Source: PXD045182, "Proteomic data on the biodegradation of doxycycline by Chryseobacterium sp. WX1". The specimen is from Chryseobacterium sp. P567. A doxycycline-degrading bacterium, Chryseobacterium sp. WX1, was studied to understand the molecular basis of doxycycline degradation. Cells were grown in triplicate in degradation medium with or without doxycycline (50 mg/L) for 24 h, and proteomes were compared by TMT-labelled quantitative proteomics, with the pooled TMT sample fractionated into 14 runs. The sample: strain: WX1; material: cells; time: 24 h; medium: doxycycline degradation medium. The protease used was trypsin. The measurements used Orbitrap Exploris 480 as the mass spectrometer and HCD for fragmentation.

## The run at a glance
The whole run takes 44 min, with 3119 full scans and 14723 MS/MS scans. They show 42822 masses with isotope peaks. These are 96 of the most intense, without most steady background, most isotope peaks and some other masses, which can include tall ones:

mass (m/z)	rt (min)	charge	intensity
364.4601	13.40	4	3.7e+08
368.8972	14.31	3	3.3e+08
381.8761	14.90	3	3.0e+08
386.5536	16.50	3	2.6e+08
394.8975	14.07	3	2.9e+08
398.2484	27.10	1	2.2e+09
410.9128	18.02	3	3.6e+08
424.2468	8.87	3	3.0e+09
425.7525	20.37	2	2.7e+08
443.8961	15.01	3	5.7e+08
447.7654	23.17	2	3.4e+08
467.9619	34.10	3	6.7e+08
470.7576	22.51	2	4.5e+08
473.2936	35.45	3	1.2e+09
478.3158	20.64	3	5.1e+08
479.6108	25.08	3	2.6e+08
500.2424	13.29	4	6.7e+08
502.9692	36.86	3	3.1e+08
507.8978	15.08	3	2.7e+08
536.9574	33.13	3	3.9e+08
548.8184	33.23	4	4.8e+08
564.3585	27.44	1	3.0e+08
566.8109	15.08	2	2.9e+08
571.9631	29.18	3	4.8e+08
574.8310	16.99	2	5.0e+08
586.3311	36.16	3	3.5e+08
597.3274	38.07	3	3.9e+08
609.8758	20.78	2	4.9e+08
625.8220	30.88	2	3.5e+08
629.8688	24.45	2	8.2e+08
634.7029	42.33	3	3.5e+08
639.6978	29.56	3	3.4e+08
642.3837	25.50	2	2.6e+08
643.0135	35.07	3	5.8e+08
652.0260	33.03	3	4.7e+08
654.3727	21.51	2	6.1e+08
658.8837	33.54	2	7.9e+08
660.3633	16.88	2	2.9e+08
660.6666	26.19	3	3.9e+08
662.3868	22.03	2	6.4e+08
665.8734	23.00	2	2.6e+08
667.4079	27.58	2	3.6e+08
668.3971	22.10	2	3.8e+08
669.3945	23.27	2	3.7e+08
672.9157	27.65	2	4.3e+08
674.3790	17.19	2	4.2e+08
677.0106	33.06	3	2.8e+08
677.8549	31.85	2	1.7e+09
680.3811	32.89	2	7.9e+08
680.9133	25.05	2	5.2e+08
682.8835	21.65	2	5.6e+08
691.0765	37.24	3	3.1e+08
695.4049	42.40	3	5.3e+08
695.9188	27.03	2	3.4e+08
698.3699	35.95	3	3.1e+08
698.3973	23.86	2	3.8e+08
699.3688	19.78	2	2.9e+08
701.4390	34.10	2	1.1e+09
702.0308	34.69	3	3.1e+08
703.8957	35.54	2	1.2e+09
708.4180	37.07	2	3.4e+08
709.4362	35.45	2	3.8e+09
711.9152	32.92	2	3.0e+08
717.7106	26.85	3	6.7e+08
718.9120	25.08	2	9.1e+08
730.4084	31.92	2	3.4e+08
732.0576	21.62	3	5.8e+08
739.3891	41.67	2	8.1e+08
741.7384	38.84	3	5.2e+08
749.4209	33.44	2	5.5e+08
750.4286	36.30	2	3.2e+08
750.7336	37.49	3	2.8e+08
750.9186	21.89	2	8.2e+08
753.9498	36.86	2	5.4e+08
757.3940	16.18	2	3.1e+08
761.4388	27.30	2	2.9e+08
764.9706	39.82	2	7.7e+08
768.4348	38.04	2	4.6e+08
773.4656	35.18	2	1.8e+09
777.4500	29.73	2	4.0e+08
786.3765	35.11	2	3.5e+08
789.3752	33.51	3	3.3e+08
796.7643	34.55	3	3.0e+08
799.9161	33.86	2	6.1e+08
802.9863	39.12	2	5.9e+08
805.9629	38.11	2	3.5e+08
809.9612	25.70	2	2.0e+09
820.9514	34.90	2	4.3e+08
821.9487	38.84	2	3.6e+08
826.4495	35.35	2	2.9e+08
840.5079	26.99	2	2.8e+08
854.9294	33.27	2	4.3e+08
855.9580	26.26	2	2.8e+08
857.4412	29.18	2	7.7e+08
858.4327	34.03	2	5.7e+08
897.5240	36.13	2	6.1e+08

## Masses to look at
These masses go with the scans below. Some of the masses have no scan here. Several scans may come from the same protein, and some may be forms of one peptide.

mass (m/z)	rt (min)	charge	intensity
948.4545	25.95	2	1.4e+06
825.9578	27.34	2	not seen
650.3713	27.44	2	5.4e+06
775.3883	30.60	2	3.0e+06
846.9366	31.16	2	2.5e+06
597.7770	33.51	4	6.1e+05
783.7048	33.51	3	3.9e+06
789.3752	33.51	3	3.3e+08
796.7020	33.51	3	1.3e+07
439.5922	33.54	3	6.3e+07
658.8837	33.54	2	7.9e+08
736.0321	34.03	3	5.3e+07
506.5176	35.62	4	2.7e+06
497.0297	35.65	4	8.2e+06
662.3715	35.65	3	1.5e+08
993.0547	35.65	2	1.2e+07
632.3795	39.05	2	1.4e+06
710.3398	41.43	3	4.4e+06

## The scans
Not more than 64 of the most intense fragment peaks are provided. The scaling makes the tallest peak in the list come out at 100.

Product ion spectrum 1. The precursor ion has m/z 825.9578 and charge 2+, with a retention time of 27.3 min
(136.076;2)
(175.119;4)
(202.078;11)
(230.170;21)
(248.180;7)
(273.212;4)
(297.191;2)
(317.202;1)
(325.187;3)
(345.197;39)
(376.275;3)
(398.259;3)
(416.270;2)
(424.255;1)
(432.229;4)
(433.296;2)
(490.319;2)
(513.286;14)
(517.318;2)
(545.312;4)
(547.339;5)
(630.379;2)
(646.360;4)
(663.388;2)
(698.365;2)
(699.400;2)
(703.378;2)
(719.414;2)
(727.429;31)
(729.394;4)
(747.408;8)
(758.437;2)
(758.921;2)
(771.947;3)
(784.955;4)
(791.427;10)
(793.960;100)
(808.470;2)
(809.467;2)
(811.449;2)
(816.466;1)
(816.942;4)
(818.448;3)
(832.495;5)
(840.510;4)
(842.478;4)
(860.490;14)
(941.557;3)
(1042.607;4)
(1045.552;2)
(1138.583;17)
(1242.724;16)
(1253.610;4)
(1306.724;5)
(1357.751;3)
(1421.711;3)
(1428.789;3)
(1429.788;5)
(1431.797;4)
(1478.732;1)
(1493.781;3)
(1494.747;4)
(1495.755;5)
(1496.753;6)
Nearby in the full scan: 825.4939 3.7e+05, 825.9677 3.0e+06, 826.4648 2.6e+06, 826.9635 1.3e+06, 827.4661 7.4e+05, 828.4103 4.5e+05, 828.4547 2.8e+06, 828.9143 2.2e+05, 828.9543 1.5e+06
Assignment: (tmt)-N(deam)SLTTLPM(ox)GGGK(tmt) (confidence 98%)
Peaks accounted for:
(136.076;2) "unassigned"
(175.119;4) "unassigned"
(202.078;11) "unassigned"
(230.170;21) "whole tag"
(248.180;7) "unassigned"
(273.212;4) "unassigned"
(297.191;2) "unassigned"
(317.202;1) "a1"
(325.187;3) "unassigned"
(345.197;39) "b1"
(376.275;3) "y1"
(398.259;3) "unassigned"
(416.270;2) "y2-NH3"
(424.255;1) "unassigned"
(432.229;4) "b2"
(433.296;2) "y2"
(490.319;2) "y3"
(513.286;14) "unassigned"
(517.318;2) "a3"
(545.312;4) "b3"
(547.339;5) "y4"
(630.379;2) "y5-CH4SO"
(646.360;4) "b4"
(663.388;2) "unassigned"
(698.365;2) "unassigned"
(699.400;2) "unassigned"
(703.378;2) "unassigned"
(719.414;2) "a5"
(727.429;31) "y6-CH4SO"
(729.394;4) "b5-H2O"
(747.408;8) "b5"
(758.437;2) "unassigned"
(758.921;2) "unassigned"
(771.947;3) "unassigned"
(784.955;4) "unassigned"
(791.427;10) "y6"
(793.960;100) "parent-CH4SO++"
(808.470;2) "unassigned"
(809.467;2) "unassigned"
(811.449;2) "unassigned"
(816.466;1) "unassigned"
(816.942;4) "unassigned"
(818.448;3) "unassigned"
(832.495;5) "a6"
(840.510;4) "y7-CH4SO"
(842.478;4) "b6-H2O"
(860.490;14) "b6"
(941.557;3) "y8-CH4SO"
(1042.607;4) "y9-CH4SO"
(1045.552;2) "unassigned"
(1138.583;17) "unassigned"
(1242.724;16) "y11-CH4SO"
(1253.610;4) "unassigned"
(1306.724;5) "y11"
(1357.751;3) "unassigned"
(1421.711;3) "unassigned"
(1428.789;3) "unassigned"
(1429.788;5) "unassigned"
(1431.797;4) "unassigned"
(1478.732;1) "unassigned"
(1493.781;3) "unassigned"
(1494.747;4) "unassigned"
(1495.755;5) "unassigned"
(1496.753;6) "unassigned"

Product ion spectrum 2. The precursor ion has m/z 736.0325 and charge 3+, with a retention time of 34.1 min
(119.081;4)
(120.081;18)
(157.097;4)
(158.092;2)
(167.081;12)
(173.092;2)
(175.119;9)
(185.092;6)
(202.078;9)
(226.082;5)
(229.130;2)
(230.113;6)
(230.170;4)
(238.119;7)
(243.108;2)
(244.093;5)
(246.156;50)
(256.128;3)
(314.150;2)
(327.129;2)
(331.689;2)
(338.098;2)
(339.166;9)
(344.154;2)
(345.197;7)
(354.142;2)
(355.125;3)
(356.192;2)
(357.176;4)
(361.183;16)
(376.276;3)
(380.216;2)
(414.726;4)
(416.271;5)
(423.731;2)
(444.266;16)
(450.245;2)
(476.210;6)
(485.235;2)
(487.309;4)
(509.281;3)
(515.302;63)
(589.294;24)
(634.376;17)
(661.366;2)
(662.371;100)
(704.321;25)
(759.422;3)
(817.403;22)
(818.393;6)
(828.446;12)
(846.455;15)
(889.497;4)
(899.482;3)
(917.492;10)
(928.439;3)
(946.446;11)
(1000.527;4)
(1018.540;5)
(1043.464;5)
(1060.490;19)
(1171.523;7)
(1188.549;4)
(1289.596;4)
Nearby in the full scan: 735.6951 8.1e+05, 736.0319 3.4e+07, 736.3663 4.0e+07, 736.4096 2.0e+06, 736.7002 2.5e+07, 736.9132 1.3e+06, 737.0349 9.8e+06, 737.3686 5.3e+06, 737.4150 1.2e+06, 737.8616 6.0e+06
Assignment: (tmt)-DVAFPSATQNELDLDDAR (confidence 99%)
Peaks accounted for:
(119.081;4) "unassigned"
(120.081;18) "Imm-F"
(157.097;4) "int(PS-CO)"
(158.092;2) "y1-NH3"
(167.081;12) "int(PS-H2O)"
(173.092;2) "int(AT)"
(175.119;9) "y1"
(185.092;6) "int(PS)"
(202.078;9) "unassigned"
(226.082;5) "int(NE-H2O)"
(229.130;2) "y2-NH3"
(230.113;6) "int(TQ)"
(230.170;4) "whole tag"
(238.119;7) "int(PSA-H2O)"
(243.108;2) "int(QN)"
(244.093;5) "int(NE)"
(246.156;50) "y2"
(256.128;3) "int(PSA)"
(314.150;2) "unassigned"
(327.129;2) "unassigned"
(331.689;2) "unassigned"
(338.098;2) "unassigned"
(339.166;9) "int(NEL-H2O)"
(344.154;2) "y3-NH3"
(345.197;7) "b1"
(354.142;2) "unassigned"
(355.125;3) "unassigned"
(356.192;2) "unassigned"
(357.176;4) "int(NEL)"
(361.183;16) "y3"
(376.276;3) "unassigned"
(380.216;2) "unassigned"
(414.726;4) "unassigned"
(416.271;5) "a2"
(423.731;2) "unassigned"
(444.266;16) "b2"
(450.245;2) "unassigned"
(476.210;6) "y4"
(485.235;2) "int(QNEL)"
(487.309;4) "a3"
(509.281;3) "unassigned"
(515.302;63) "b3"
(589.294;24) "y5"
(634.376;17) "a4"
(661.366;2) "unassigned"
(662.371;100) "b4"
(704.321;25) "y6"
(759.422;3) "b5"
(817.403;22) "y7"
(818.393;6) "unassigned"
(828.446;12) "b6-H2O"
(846.455;15) "b6"
(889.497;4) "a7"
(899.482;3) "b7-H2O"
(917.492;10) "b7"
(928.439;3) "y8-H2O"
(946.446;11) "y8"
(1000.527;4) "b8-H2O"
(1018.540;5) "b8"
(1043.464;5) "y9-NH3"
(1060.490;19) "y9"
(1171.523;7) "y10-NH3"
(1188.549;4) "y10"
(1289.596;4) "y11"

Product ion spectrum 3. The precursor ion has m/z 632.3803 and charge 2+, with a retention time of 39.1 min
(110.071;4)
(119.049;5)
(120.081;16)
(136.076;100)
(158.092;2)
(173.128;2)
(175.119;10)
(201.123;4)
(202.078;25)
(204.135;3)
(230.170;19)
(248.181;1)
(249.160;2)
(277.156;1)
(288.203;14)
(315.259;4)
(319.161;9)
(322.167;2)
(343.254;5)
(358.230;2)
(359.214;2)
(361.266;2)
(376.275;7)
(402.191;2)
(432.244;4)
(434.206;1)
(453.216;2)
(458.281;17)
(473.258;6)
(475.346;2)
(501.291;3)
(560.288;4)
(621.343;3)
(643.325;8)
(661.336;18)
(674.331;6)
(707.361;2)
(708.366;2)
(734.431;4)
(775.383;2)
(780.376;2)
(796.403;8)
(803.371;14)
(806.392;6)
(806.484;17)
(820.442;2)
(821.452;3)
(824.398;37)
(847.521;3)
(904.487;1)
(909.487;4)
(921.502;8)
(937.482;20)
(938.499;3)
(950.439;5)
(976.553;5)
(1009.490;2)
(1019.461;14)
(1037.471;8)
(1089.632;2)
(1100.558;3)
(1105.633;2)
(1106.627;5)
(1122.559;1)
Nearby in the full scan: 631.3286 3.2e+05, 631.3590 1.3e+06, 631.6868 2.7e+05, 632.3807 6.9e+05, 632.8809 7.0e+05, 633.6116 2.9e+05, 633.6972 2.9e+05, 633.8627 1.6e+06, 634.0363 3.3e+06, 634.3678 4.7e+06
Assignment: (tmt)-IDYLLELR (confidence 99%)
Peaks accounted for:
(110.071;4) "unassigned"
(119.049;5) "unassigned"
(120.081;16) "unassigned"
(136.076;100) "Imm-Y"
(158.092;2) "y1-NH3"
(173.128;2) "unassigned"
(175.119;10) "y1"
(201.123;4) "unassigned"
(202.078;25) "unassigned"
(204.135;3) "unassigned"
(230.170;19) "whole tag"
(248.181;1) "unassigned"
(249.160;2) "unassigned"
(277.156;1) "unassigned"
(288.203;14) "y2"
(315.259;4) "a1"
(319.161;9) "unassigned"
(322.167;2) "unassigned"
(343.254;5) "b1"
(358.230;2) "unassigned"
(359.214;2) "unassigned"
(361.266;2) "unassigned"
(376.275;7) "unassigned"
(402.191;2) "unassigned"
(432.244;4) "unassigned"
(434.206;1) "unassigned"
(453.216;2) "unassigned"
(458.281;17) "b2"
(473.258;6) "unassigned"
(475.346;2) "unassigned"
(501.291;3) "unassigned"
(560.288;4) "unassigned"
(621.343;3) "b3"
(643.325;8) "unassigned"
(661.336;18) "unassigned"
(674.331;6) "unassigned"
(707.361;2) "unassigned"
(708.366;2) "unassigned"
(734.431;4) "b4"
(775.383;2) "unassigned"
(780.376;2) "unassigned"
(796.403;8) "unassigned"
(803.371;14) "unassigned"
(806.392;6) "unassigned"
(806.484;17) "y6"
(820.442;2) "unassigned"
(821.452;3) "unassigned"
(824.398;37) "unassigned"
(847.521;3) "b5"
(904.487;1) "y7-NH3"
(909.487;4) "unassigned"
(921.502;8) "y7"
(937.482;20) "unassigned"
(938.499;3) "unassigned"
(950.439;5) "unassigned"
(976.553;5) "b6"
(1009.490;2) "unassigned"
(1019.461;14) "unassigned"
(1037.471;8) "unassigned"
(1089.632;2) "b7"
(1100.558;3) "unassigned"
(1105.633;2) "unassigned"
(1106.627;5) "unassigned"
(1122.559;1) "unassigned"

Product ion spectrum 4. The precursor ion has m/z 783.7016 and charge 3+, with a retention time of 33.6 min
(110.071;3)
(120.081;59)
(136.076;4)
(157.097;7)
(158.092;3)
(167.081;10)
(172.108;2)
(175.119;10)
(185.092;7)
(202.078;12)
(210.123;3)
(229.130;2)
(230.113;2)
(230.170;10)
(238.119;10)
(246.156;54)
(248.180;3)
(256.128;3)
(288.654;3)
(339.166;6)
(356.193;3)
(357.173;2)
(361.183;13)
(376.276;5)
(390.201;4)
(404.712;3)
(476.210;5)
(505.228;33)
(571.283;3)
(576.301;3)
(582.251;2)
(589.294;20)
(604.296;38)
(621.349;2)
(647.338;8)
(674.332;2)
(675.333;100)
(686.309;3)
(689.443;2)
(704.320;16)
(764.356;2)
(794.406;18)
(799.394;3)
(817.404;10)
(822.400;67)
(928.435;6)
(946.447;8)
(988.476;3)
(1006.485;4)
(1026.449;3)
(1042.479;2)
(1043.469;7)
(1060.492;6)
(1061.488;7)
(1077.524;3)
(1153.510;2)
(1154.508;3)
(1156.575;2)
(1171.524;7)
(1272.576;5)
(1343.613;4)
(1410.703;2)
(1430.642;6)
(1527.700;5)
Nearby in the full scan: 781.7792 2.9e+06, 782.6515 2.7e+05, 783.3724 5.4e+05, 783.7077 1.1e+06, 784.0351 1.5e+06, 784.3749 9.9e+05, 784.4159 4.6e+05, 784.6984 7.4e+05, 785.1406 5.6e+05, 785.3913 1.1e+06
Assignment: (tmt)-C(cam)DVAFPSATQ(-nh3)NELDLDDAR (confidence 50%); else (tmt)-C(cam)DVAFPSATQN(-nh3)ELDLDDAR (confidence 25%)
The fragments leave the site open.
Fragments explained for the first candidate:
(110.071;3) "unassigned"
(120.081;59) "Imm-F"
(136.076;4) "unassigned"
(157.097;7) "int(PS-CO)"
(158.092;3) "y1-NH3"
(167.081;10) "int(PS-H2O)"
(172.108;2) "unassigned"
(175.119;10) "y1"
(185.092;7) "int(PS)"
(202.078;12) "unassigned"
(210.123;3) "unassigned"
(229.130;2) "y2-NH3"
(230.113;2) "unassigned"
(230.170;10) "whole tag"
(238.119;10) "int(PSA-H2O)"
(246.156;54) "y2"
(248.180;3) "unassigned"
(256.128;3) "int(PSA)"
(288.654;3) "unassigned"
(339.166;6) "unassigned"
(356.193;3) "unassigned"
(357.173;2) "unassigned"
(361.183;13) "y3"
(376.276;5) "unassigned"
(390.201;4) "b1"
(404.712;3) "unassigned"
(476.210;5) "y4"
(505.228;33) "b2"
(571.283;3) "y5-H2O"
(576.301;3) "a3"
(582.251;2) "int(PSATQ(-nh3)N)"
(589.294;20) "y5"
(604.296;38) "b3"
(621.349;2) "unassigned"
(647.338;8) "a4"
(674.332;2) "unassigned"
(675.333;100) "b4"
(686.309;3) "y6-H2O"
(689.443;2) "unassigned"
(704.320;16) "y6"
(764.356;2) "y14++"
(794.406;18) "a5"
(799.394;3) "y7-H2O"
(817.404;10) "y7"
(822.400;67) "b5"
(928.435;6) "y8-H2O"
(946.447;8) "y8"
(988.476;3) "b7-H2O"
(1006.485;4) "b7"
(1026.449;3) "unassigned"
(1042.479;2) "y9-H2O"
(1043.469;7) "y9-NH3"
(1060.492;6) "y9"
(1061.488;7) "y9 13C"
(1077.524;3) "b8"
(1153.510;2) "y10-H2O"
(1154.508;3) "unassigned"
(1156.575;2) "unassigned"
(1171.524;7) "y10"
(1272.576;5) "y11"
(1343.613;4) "y12"
(1410.703;2) "unassigned"
(1430.642;6) "y13"
(1527.700;5) "y14"

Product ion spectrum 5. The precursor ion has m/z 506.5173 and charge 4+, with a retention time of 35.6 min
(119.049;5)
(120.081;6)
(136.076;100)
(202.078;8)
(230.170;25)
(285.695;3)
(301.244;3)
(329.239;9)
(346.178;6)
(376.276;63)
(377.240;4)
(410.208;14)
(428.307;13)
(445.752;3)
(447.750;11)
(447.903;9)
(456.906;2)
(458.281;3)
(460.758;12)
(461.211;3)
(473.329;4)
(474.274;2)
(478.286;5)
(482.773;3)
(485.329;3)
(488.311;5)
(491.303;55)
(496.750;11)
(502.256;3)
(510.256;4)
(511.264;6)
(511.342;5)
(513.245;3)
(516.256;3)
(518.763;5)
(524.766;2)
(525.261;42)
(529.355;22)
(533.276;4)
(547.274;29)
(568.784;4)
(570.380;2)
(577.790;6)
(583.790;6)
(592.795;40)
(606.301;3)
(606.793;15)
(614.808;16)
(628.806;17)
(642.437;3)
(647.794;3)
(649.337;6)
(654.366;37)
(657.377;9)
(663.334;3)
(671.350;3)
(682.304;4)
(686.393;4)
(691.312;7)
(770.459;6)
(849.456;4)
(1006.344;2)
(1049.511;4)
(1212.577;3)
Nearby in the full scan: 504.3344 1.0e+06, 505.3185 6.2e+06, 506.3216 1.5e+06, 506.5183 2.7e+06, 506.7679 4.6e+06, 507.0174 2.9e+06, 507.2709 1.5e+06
Assignment: (tmt)-VVTISGPDGYIYDK(tmt) with a calcium ion in place of two protons (+37.947 Da); the site is not settled (confidence 90%)
Peaks accounted for:
(119.049;5) "unassigned"
(120.081;6) "unassigned"
(136.076;100) "Imm-Y"
(202.078;8) "unassigned"
(230.170;25) "whole tag"
(285.695;3) "unassigned"
(301.244;3) "a1"
(329.239;9) "b1"
(346.178;6) "unassigned"
(376.276;63) "y1"
(377.240;4) "unassigned"
(410.208;14) "unassigned"
(428.307;13) "b2"
(445.752;3) "unassigned"
(447.750;11) "unassigned"
(447.903;9) "unassigned"
(456.906;2) "unassigned"
(458.281;3) "unassigned"
(460.758;12) "unassigned"
(461.211;3) "unassigned"
(473.329;4) "unassigned"
(474.274;2) "y2-NH3"
(478.286;5) "unassigned"
(482.773;3) "unassigned"
(485.329;3) "unassigned"
(488.311;5) "unassigned"
(491.303;55) "y2"
(496.750;11) "unassigned"
(502.256;3) "parent-NH3++++"
(510.256;4) "unassigned"
(511.264;6) "unassigned"
(511.342;5) "b3-H2O"
(513.245;3) "unassigned"
(516.256;3) "unassigned"
(518.763;5) "unassigned"
(524.766;2) "unassigned"
(525.261;42) "unassigned"
(529.355;22) "b3"
(533.276;4) "unassigned"
(547.274;29) "unassigned"
(568.784;4) "unassigned"
(570.380;2) "unassigned"
(577.790;6) "unassigned"
(583.790;6) "unassigned"
(592.795;40) "unassigned"
(606.301;3) "unassigned"
(606.793;15) "unassigned"
(614.808;16) "unassigned"
(628.806;17) "unassigned"
(642.437;3) "b4"
(647.794;3) "y9++"
(649.337;6) "unassigned"
(654.366;37) "y3"
(657.377;9) "unassigned"
(663.334;3) "unassigned"
(671.350;3) "unassigned"
(682.304;4) "y10-H2O++"
(686.393;4) "unassigned"
(691.312;7) "y10++"
(770.459;6) "unassigned"
(849.456;4) "unassigned"
(1006.344;2) "unassigned"
(1049.511;4) "unassigned"
(1212.577;3) "unassigned"

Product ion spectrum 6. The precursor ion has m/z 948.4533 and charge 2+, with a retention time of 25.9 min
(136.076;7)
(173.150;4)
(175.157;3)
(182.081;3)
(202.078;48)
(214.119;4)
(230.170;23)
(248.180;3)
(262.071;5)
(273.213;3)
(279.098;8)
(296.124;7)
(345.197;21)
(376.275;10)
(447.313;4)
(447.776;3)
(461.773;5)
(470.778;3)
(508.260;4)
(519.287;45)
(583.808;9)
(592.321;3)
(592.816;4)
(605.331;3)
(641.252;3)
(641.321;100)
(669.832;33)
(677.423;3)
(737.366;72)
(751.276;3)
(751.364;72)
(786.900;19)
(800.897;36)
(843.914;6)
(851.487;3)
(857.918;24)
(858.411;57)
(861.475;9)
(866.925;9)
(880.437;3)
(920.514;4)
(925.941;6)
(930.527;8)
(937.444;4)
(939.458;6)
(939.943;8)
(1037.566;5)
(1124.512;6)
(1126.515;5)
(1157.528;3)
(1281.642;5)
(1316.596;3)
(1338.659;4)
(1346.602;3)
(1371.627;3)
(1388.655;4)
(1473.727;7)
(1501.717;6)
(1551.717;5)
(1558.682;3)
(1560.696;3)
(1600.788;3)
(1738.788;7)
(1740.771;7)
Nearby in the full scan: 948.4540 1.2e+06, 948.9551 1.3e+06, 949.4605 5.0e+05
Assignment: (tmt)-DYGK(tmt)DEDGYVNY (confidence 99%)
Peaks accounted for:
(136.076;7) "Imm-Y"
(173.150;4) "unassigned"
(175.157;3) "unassigned"
(182.081;3) "y1"
(202.078;48) "unassigned"
(214.119;4) "int(VN)"
(230.170;23) "whole tag"
(248.180;3) "unassigned"
(262.071;5) "unassigned"
(273.213;3) "unassigned"
(279.098;8) "y2-NH3"
(296.124;7) "y2"
(345.197;21) "b1"
(376.275;10) "unassigned"
(447.313;4) "unassigned"
(447.776;3) "unassigned"
(461.773;5) "unassigned"
(470.778;3) "unassigned"
(508.260;4) "b2"
(519.287;45) "unassigned"
(583.808;9) "b6++"
(592.321;3) "unassigned"
(592.816;4) "unassigned"
(605.331;3) "unassigned"
(641.252;3) "unassigned"
(641.321;100) "b7++"
(669.832;33) "b8++"
(677.423;3) "unassigned"
(737.366;72) "unassigned"
(751.276;3) "unassigned"
(751.364;72) "b9++"
(786.900;19) "unassigned"
(800.897;36) "b10++"
(843.914;6) "unassigned"
(851.487;3) "unassigned"
(857.918;24) "b11++"
(858.411;57) "unassigned"
(861.475;9) "unassigned"
(866.925;9) "unassigned"
(880.437;3) "unassigned"
(920.514;4) "unassigned"
(925.941;6) "unassigned"
(930.527;8) "unassigned"
(937.444;4) "unassigned"
(939.458;6) "parent-H2O++"
(939.943;8) "parent-NH3++"
(1037.566;5) "b5"
(1124.512;6) "unassigned"
(1126.515;5) "unassigned"
(1157.528;3) "unassigned"
(1281.642;5) "b7"
(1316.596;3) "unassigned"
(1338.659;4) "b8"
(1346.602;3) "unassigned"
(1371.627;3) "y10-NH3"
(1388.655;4) "y10"
(1473.727;7) "a9"
(1501.717;6) "b9"
(1551.717;5) "y11"
(1558.682;3) "unassigned"
(1560.696;3) "unassigned"
(1600.788;3) "b10"
(1738.788;7) "unassigned"
(1740.771;7) "unassigned"

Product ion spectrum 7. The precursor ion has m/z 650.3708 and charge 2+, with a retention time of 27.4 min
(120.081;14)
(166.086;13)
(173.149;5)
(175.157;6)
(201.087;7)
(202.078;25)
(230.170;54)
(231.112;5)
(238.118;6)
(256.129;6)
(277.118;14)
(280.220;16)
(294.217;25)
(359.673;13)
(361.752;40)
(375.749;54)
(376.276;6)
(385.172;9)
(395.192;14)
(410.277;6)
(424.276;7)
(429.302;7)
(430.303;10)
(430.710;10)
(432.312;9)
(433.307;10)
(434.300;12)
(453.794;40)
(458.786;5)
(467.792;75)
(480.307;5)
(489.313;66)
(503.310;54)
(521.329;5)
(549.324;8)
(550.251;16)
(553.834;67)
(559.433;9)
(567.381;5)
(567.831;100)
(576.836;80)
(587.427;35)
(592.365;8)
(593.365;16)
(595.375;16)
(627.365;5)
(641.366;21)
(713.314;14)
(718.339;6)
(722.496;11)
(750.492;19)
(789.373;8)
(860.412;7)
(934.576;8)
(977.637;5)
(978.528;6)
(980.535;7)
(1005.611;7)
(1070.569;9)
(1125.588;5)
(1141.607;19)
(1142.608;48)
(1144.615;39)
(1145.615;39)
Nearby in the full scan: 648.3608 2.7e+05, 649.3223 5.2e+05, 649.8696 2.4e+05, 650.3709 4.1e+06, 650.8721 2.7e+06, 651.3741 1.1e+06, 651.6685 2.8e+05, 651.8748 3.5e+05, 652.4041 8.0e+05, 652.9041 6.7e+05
Assignment: (tmt)-K(tmt)YPSAEF (confidence 95%)
Peaks accounted for:
(120.081;14) "Imm-F"
(166.086;13) "y1"
(173.149;5) "unassigned"
(175.157;6) "unassigned"
(201.087;7) "unassigned"
(202.078;25) "unassigned"
(230.170;54) "whole tag"
(231.112;5) "unassigned"
(238.118;6) "int(PSA-H2O)"
(256.129;6) "int(PSA)"
(277.118;14) "y2-H2O"
(280.220;16) "unassigned"
(294.217;25) "unassigned"
(359.673;13) "unassigned"
(361.752;40) "unassigned"
(375.749;54) "unassigned"
(376.276;6) "unassigned"
(385.172;9) "int(PSAE)"
(395.192;14) "unassigned"
(410.277;6) "unassigned"
(424.276;7) "unassigned"
(429.302;7) "unassigned"
(430.303;10) "unassigned"
(430.710;10) "unassigned"
(432.312;9) "unassigned"
(433.307;10) "unassigned"
(434.300;12) "unassigned"
(453.794;40) "unassigned"
(458.786;5) "b4-H2O++"
(467.792;75) "b4++"
(480.307;5) "unassigned"
(489.313;66) "unassigned"
(503.310;54) "b5++"
(521.329;5) "unassigned"
(549.324;8) "unassigned"
(550.251;16) "y5"
(553.834;67) "unassigned"
(559.433;9) "a1"
(567.381;5) "unassigned"
(567.831;100) "b6++"
(576.836;80) "unassigned"
(587.427;35) "b1"
(592.365;8) "unassigned"
(593.365;16) "unassigned"
(595.375;16) "unassigned"
(627.365;5) "unassigned"
(641.366;21) "parent-H2O++"
(713.314;14) "y6"
(718.339;6) "unassigned"
(722.496;11) "a2"
(750.492;19) "b2"
(789.373;8) "unassigned"
(860.412;7) "unassigned"
(934.576;8) "b4"
(977.637;5) "unassigned"
(978.528;6) "unassigned"
(980.535;7) "unassigned"
(1005.611;7) "b5"
(1070.569;9) "unassigned"
(1125.588;5) "unassigned"
(1141.607;19) "unassigned"
(1142.608;48) "unassigned"
(1144.615;39) "unassigned"
(1145.615;39) "unassigned"

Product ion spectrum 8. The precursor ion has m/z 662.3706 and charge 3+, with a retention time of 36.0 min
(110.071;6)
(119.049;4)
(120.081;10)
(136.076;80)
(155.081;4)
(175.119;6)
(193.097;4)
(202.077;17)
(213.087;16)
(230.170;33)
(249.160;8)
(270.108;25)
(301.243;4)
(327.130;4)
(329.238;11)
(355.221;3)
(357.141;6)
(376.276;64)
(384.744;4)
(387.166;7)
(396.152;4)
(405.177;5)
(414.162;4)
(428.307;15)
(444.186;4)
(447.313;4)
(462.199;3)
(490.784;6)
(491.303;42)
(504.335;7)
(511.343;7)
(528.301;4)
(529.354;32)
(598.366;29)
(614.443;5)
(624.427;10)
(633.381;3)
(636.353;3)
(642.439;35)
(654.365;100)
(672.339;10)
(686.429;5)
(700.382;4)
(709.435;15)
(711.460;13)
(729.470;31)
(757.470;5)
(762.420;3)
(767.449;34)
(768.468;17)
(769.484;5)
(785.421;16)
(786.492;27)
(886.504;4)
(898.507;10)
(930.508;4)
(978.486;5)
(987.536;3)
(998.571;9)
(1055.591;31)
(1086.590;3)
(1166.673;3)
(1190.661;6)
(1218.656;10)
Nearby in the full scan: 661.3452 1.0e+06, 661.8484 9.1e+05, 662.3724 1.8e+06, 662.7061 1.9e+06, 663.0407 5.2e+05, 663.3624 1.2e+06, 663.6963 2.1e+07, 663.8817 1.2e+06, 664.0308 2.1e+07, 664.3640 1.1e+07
Relative to scan 5, the neutral mass is about 37.95 Da lighter. The peaks in common include scan 5's b1, b2, b3, b4, y1, y2 and y3. Moved by the same mass, divided by the ion's charge: that scan's y10++ to 672.339.
Assignment: (tmt)-VVTISGPDGYIYDK(tmt) (confidence 99%)
Peaks accounted for:
(110.071;6) "unassigned"
(119.049;4) "unassigned"
(120.081;10) "unassigned"
(136.076;80) "Imm-Y"
(155.081;4) "int(GP)"
(175.119;6) "unassigned"
(193.097;4) "unassigned"
(202.077;17) "unassigned"
(213.087;16) "int(PD)"
(230.170;33) "whole tag"
(249.160;8) "unassigned"
(270.108;25) "int(GPD)"
(301.243;4) "a1"
(327.130;4) "int(GPDG)"
(329.238;11) "b1"
(355.221;3) "unassigned"
(357.141;6) "int(SGPD)"
(376.276;64) "y1"
(384.744;4) "unassigned"
(387.166;7) "unassigned"
(396.152;4) "unassigned"
(405.177;5) "unassigned"
(414.162;4) "unassigned"
(428.307;15) "b2"
(444.186;4) "unassigned"
(447.313;4) "unassigned"
(462.199;3) "unassigned"
(490.784;6) "unassigned"
(491.303;42) "y2"
(504.335;7) "unassigned"
(511.343;7) "b3-H2O"
(528.301;4) "unassigned"
(529.354;32) "b3"
(598.366;29) "unassigned"
(614.443;5) "a4"
(624.427;10) "b4-H2O"
(633.381;3) "unassigned"
(636.353;3) "y3-H2O"
(642.439;35) "b4"
(654.365;100) "y3"
(672.339;10) "y10++"
(686.429;5) "unassigned"
(700.382;4) "unassigned"
(709.435;15) "unassigned"
(711.460;13) "b5-H2O"
(729.470;31) "b5"
(757.470;5) "unassigned"
(762.420;3) "unassigned"
(767.449;34) "y4"
(768.468;17) "unassigned"
(769.484;5) "unassigned"
(785.421;16) "unassigned"
(786.492;27) "b6"
(886.504;4) "unassigned"
(898.507;10) "unassigned"
(930.508;4) "y5"
(978.486;5) "unassigned"
(987.536;3) "y6"
(998.571;9) "b8"
(1055.591;31) "b9"
(1086.590;3) "unassigned"
(1166.673;3) "unassigned"
(1190.661;6) "a10"
(1218.656;10) "b10"

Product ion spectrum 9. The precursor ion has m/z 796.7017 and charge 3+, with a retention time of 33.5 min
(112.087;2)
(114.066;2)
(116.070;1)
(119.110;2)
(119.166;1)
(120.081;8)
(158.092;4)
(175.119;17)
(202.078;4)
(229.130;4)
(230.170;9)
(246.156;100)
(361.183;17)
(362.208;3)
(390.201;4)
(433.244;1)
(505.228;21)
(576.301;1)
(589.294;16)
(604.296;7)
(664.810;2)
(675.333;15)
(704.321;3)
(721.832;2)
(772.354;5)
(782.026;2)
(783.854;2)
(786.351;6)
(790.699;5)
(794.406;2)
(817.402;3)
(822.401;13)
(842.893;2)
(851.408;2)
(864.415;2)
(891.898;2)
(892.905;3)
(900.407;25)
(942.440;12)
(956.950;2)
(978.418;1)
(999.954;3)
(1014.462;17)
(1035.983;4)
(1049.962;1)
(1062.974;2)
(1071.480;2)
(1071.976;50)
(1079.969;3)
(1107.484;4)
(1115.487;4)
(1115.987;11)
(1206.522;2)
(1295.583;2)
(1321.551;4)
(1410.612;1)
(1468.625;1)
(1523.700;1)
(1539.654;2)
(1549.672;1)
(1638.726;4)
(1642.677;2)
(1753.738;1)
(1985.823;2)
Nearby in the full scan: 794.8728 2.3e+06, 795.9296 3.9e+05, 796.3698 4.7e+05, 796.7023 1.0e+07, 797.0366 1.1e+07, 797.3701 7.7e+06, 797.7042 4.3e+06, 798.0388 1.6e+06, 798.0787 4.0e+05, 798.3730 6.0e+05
Relative to scan 2, the neutral mass is about 182.01 Da heavier. The peaks in common include scan 2's y1, y2, y3, y5, y6 and y7.
Assignment: (tmt)-C(cam)DVAFPSATQNELDLDDAR and a sodium ion in place of a proton (+21.982 Da), position not fixed by the fragments (confidence 90%)
Peaks accounted for:
(112.087;2) "Imm-R-NH3"
(114.066;2) "unassigned"
(116.070;1) "unassigned"
(119.110;2) "unassigned"
(119.166;1) "unassigned"
(120.081;8) "Imm-F"
(158.092;4) "y1-NH3"
(175.119;17) "y1"
(202.078;4) "unassigned"
(229.130;4) "y2-NH3"
(230.170;9) "whole tag"
(246.156;100) "y2"
(361.183;17) "y3"
(362.208;3) "a1"
(390.201;4) "b1"
(433.244;1) "unassigned"
(505.228;21) "b2"
(576.301;1) "a3"
(589.294;16) "y5"
(604.296;7) "b3"
(664.810;2) "unassigned"
(675.333;15) "b4"
(704.321;3) "y6"
(721.832;2) "unassigned"
(772.354;5) "unassigned"
(782.026;2) "unassigned"
(783.854;2) "y14++"
(786.351;6) "unassigned"
(790.699;5) "parent-H2O+++"
(794.406;2) "a5"
(817.402;3) "y7"
(822.401;13) "b5"
(842.893;2) "unassigned"
(851.408;2) "unassigned"
(864.415;2) "unassigned"
(891.898;2) "unassigned"
(892.905;3) "y16++"
(900.407;25) "unassigned"
(942.440;12) "y17++"
(956.950;2) "unassigned"
(978.418;1) "unassigned"
(999.954;3) "y18++"
(1014.462;17) "unassigned"
(1035.983;4) "unassigned"
(1049.962;1) "unassigned"
(1062.974;2) "unassigned"
(1071.480;2) "unassigned"
(1071.976;50) "unassigned"
(1079.969;3) "unassigned"
(1107.484;4) "unassigned"
(1115.487;4) "unassigned"
(1115.987;11) "unassigned"
(1206.522;2) "unassigned"
(1295.583;2) "unassigned"
(1321.551;4) "unassigned"
(1410.612;1) "unassigned"
(1468.625;1) "unassigned"
(1523.700;1) "unassigned"
(1539.654;2) "unassigned"
(1549.672;1) "y14-NH3"
(1638.726;4) "unassigned"
(1642.677;2) "unassigned"
(1753.738;1) "unassigned"
(1985.823;2) "unassigned"

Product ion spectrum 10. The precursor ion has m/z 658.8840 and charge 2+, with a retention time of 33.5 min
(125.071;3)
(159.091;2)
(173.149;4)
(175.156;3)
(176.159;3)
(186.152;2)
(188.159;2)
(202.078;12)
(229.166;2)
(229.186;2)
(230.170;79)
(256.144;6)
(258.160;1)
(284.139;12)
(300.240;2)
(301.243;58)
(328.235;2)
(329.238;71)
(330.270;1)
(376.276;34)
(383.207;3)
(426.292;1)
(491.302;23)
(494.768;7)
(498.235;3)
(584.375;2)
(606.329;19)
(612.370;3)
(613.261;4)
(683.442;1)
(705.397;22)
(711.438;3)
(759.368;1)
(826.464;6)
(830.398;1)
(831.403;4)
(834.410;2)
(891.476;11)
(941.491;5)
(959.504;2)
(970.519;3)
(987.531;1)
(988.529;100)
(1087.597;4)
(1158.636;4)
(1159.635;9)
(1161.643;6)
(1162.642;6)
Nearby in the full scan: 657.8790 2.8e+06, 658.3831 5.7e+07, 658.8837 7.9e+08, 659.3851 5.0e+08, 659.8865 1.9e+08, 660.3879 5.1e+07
Assignment: (tmt)-VPWVDDK(tmt) (confidence 99%)
Peaks accounted for:
(125.071;3) "unassigned"
(159.091;2) "Imm-W"
(173.149;4) "unassigned"
(175.156;3) "unassigned"
(176.159;3) "unassigned"
(186.152;2) "unassigned"
(188.159;2) "unassigned"
(202.078;12) "unassigned"
(229.166;2) "unassigned"
(229.186;2) "unassigned"
(230.170;79) "whole tag"
(256.144;6) "int(PW-CO)"
(258.160;1) "unassigned"
(284.139;12) "int(PW)"
(300.240;2) "unassigned"
(301.243;58) "a1"
(328.235;2) "unassigned"
(329.238;71) "b1"
(330.270;1) "unassigned"
(376.276;34) "y1"
(383.207;3) "int(PWV)"
(426.292;1) "b2"
(491.302;23) "y2"
(494.768;7) "y6++"
(498.235;3) "int(PWVD)"
(584.375;2) "a3"
(606.329;19) "y3"
(612.370;3) "b3"
(613.261;4) "int(PWVDD)"
(683.442;1) "a4"
(705.397;22) "y4"
(711.438;3) "b4"
(759.368;1) "unassigned"
(826.464;6) "b5"
(830.398;1) "unassigned"
(831.403;4) "unassigned"
(834.410;2) "unassigned"
(891.476;11) "y5"
(941.491;5) "b6"
(959.504;2) "unassigned"
(970.519;3) "y6-H2O"
(987.531;1) "unassigned"
(988.529;100) "y6"
(1087.597;4) "unassigned"
(1158.636;4) "unassigned"
(1159.635;9) "unassigned"
(1161.643;6) "unassigned"
(1162.642;6) "unassigned"

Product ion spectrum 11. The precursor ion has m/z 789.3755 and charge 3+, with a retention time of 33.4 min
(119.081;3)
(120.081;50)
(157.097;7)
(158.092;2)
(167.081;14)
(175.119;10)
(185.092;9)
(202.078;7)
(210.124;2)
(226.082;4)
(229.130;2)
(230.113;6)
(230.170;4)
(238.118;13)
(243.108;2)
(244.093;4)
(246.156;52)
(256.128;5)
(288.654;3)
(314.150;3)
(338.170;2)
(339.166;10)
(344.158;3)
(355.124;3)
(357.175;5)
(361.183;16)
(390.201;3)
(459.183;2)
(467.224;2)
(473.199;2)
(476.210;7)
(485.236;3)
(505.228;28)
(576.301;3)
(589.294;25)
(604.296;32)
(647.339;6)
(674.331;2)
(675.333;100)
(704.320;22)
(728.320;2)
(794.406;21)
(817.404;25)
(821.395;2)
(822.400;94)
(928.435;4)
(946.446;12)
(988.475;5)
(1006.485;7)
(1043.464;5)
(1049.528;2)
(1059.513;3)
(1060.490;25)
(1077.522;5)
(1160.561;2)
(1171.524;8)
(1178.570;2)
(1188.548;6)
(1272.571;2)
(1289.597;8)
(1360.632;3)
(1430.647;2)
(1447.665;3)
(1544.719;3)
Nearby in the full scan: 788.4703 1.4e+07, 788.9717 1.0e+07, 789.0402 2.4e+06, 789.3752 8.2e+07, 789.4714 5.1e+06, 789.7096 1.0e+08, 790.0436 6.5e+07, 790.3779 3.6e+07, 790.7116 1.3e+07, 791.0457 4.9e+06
Relative to scan 9, this peptide measures about 21.98 Da lighter. Shared peaks include scan 9's b4, b5, y1, y2, y3, y5, y6 and y7.
Assignment: (tmt)-C(cam)DVAFPSATQNELDLDDAR (confidence 99%)
Peaks accounted for:
(119.081;3) "unassigned"
(120.081;50) "Imm-F"
(157.097;7) "int(PS-CO)"
(158.092;2) "y1-NH3"
(167.081;14) "int(PS-H2O)"
(175.119;10) "y1"
(185.092;9) "int(PS)"
(202.078;7) "unassigned"
(210.124;2) "unassigned"
(226.082;4) "int(NE-H2O)"
(229.130;2) "y2-NH3"
(230.113;6) "int(TQ)"
(230.170;4) "whole tag"
(238.118;13) "int(PSA-H2O)"
(243.108;2) "int(QN)"
(244.093;4) "int(NE)"
(246.156;52) "y2"
(256.128;5) "int(PSA)"
(288.654;3) "unassigned"
(314.150;3) "unassigned"
(338.170;2) "unassigned"
(339.166;10) "int(NEL-H2O)"
(344.158;3) "y3-NH3"
(355.124;3) "unassigned"
(357.175;5) "int(NEL)"
(361.183;16) "y3"
(390.201;3) "b1"
(459.183;2) "y4-NH3"
(467.224;2) "unassigned"
(473.199;2) "int(TQNE)"
(476.210;7) "y4"
(485.236;3) "int(QNEL)"
(505.228;28) "b2"
(576.301;3) "a3"
(589.294;25) "y5"
(604.296;32) "b3"
(647.339;6) "a4"
(674.331;2) "unassigned"
(675.333;100) "b4"
(704.320;22) "y6"
(728.320;2) "unassigned"
(794.406;21) "a5"
(817.404;25) "y7"
(821.395;2) "unassigned"
(822.400;94) "b5"
(928.435;4) "y8-H2O"
(946.446;12) "y8"
(988.475;5) "b7-H2O"
(1006.485;7) "b7"
(1043.464;5) "y9-NH3"
(1049.528;2) "a8"
(1059.513;3) "b8-H2O"
(1060.490;25) "y9"
(1077.522;5) "b8"
(1160.561;2) "b9-H2O"
(1171.524;8) "y10-NH3"
(1178.570;2) "b9"
(1188.548;6) "y10"
(1272.571;2) "y11-NH3"
(1289.597;8) "y11"
(1360.632;3) "y12"
(1430.647;2) "y13-NH3"
(1447.665;3) "y13"
(1544.719;3) "y14"

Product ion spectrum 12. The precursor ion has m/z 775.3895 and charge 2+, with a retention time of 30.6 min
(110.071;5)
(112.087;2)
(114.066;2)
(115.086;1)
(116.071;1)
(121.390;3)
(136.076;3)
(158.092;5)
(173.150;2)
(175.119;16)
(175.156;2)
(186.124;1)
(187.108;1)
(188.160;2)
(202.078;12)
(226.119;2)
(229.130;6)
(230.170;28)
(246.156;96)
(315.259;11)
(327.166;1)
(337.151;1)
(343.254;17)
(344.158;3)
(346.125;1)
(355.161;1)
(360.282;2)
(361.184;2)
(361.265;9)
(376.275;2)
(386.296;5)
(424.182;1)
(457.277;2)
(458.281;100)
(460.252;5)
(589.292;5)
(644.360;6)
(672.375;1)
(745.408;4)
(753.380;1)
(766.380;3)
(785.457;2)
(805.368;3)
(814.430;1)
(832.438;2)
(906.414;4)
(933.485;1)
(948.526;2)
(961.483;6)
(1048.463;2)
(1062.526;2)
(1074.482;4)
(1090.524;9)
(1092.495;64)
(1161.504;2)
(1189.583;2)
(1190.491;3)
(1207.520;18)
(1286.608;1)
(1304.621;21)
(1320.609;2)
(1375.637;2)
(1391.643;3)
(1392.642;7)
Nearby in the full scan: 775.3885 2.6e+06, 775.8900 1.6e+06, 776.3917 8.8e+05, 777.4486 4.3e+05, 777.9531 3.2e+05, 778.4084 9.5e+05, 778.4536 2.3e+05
Assignment: (tmt)-LN(deam)WTSEEVDAR (confidence 99%)
Peaks accounted for:
(110.071;5) "unassigned"
(112.087;2) "Imm-R-NH3"
(114.066;2) "unassigned"
(115.086;1) "unassigned"
(116.071;1) "unassigned"
(121.390;3) "unassigned"
(136.076;3) "unassigned"
(158.092;5) "y1-NH3"
(173.150;2) "unassigned"
(175.119;16) "y1"
(175.156;2) "unassigned"
(186.124;1) "unassigned"
(187.108;1) "unassigned"
(188.160;2) "unassigned"
(202.078;12) "unassigned"
(226.119;2) "unassigned"
(229.130;6) "y2-NH3"
(230.170;28) "whole tag"
(246.156;96) "y2"
(315.259;11) "a1"
(327.166;1) "unassigned"
(337.151;1) "unassigned"
(343.254;17) "b1"
(344.158;3) "y3-NH3"
(346.125;1) "int(SEE)"
(355.161;1) "unassigned"
(360.282;2) "unassigned"
(361.184;2) "y3"
(361.265;9) "unassigned"
(376.275;2) "unassigned"
(386.296;5) "unassigned"
(424.182;1) "unassigned"
(457.277;2) "unassigned"
(458.281;100) "b2"
(460.252;5) "y4"
(589.292;5) "y5"
(644.360;6) "b3"
(672.375;1) "unassigned"
(745.408;4) "b4"
(753.380;1) "unassigned"
(766.380;3) "parent-H2O++"
(785.457;2) "unassigned"
(805.368;3) "y7"
(814.430;1) "b5-H2O"
(832.438;2) "b5"
(906.414;4) "y8"
(933.485;1) "a6"
(948.526;2) "unassigned"
(961.483;6) "b6"
(1048.463;2) "unassigned"
(1062.526;2) "a7"
(1074.482;4) "y9-H2O"
(1090.524;9) "b7"
(1092.495;64) "y9"
(1161.504;2) "unassigned"
(1189.583;2) "b8"
(1190.491;3) "y10-NH3"
(1207.520;18) "y10"
(1286.608;1) "b9-H2O"
(1304.621;21) "b9"
(1320.609;2) "unassigned"
(1375.637;2) "unassigned"
(1391.643;3) "unassigned"
(1392.642;7) "unassigned"

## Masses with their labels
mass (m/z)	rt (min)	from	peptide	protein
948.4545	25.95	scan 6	(tmt)-DYGK(tmt)DEDGYVNY	Glutamate dehydrogenase (A0A411DRP5)
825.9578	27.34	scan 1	(tmt)-N(deam)SLTTLPM(ox)GGGK(tmt)	Glutamate dehydrogenase (A0A411DRP5)
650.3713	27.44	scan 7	(tmt)-K(tmt)YPSAEF	Glutamate dehydrogenase (A0A411DRP5)
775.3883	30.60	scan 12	(tmt)-LN(deam)WTSEEVDAR	Glutamate dehydrogenase (A0A411DRP5)
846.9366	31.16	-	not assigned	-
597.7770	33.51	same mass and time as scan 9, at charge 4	(tmt)-C(cam)DVAFPSATQNELDLDDAR with a sodium ion in place of a proton (+21.982 Da); the site is not settled	Glutamate dehydrogenase (A0A411DRP5)
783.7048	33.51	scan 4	(tmt)-C(cam)DVAFPSATQ(-nh3)NELDLDDAR (only a guess)	Glutamate dehydrogenase (A0A411DRP5), if the peptide is right
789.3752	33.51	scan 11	(tmt)-C(cam)DVAFPSATQNELDLDDAR	Glutamate dehydrogenase (A0A411DRP5)
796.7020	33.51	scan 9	(tmt)-C(cam)DVAFPSATQNELDLDDAR with a sodium ion in place of a proton (+21.982 Da); the site is not settled	Glutamate dehydrogenase (A0A411DRP5)
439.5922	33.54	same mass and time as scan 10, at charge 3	(tmt)-VPWVDDK(tmt)	Glutamate dehydrogenase (A0A411DRP5)
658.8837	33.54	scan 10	(tmt)-VPWVDDK(tmt)	Glutamate dehydrogenase (A0A411DRP5)
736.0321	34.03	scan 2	(tmt)-DVAFPSATQNELDLDDAR	Glutamate dehydrogenase (A0A411DRP5)
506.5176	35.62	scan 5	(tmt)-VVTISGPDGYIYDK(tmt), carrying a calcium ion in place of two protons (+37.947 Da) at an undetermined site	Glutamate dehydrogenase (A0A411DRP5)
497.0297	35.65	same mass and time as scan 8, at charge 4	(tmt)-VVTISGPDGYIYDK(tmt)	Glutamate dehydrogenase (A0A411DRP5)
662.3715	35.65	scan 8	(tmt)-VVTISGPDGYIYDK(tmt)	Glutamate dehydrogenase (A0A411DRP5)
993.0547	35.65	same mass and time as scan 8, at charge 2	(tmt)-VVTISGPDGYIYDK(tmt)	Glutamate dehydrogenase (A0A411DRP5)
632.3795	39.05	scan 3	(tmt)-IDYLLELR	Glutamate dehydrogenase (A0A411DRP5)
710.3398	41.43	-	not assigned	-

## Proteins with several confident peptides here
- Scans 1, 2, 3, 5, 6, 7, 8, 9, 10, 11 and 12: 9 peptides of Glutamate dehydrogenase (EU348_18330, A0A411DRP5, Chryseobacterium indologenes). These scans cover residues 68-74, 120-131, 261-274, 282-289, 302-308, 319-337, 395-405 and 419-430 of its 452 residues. Scan 4 may belong here too.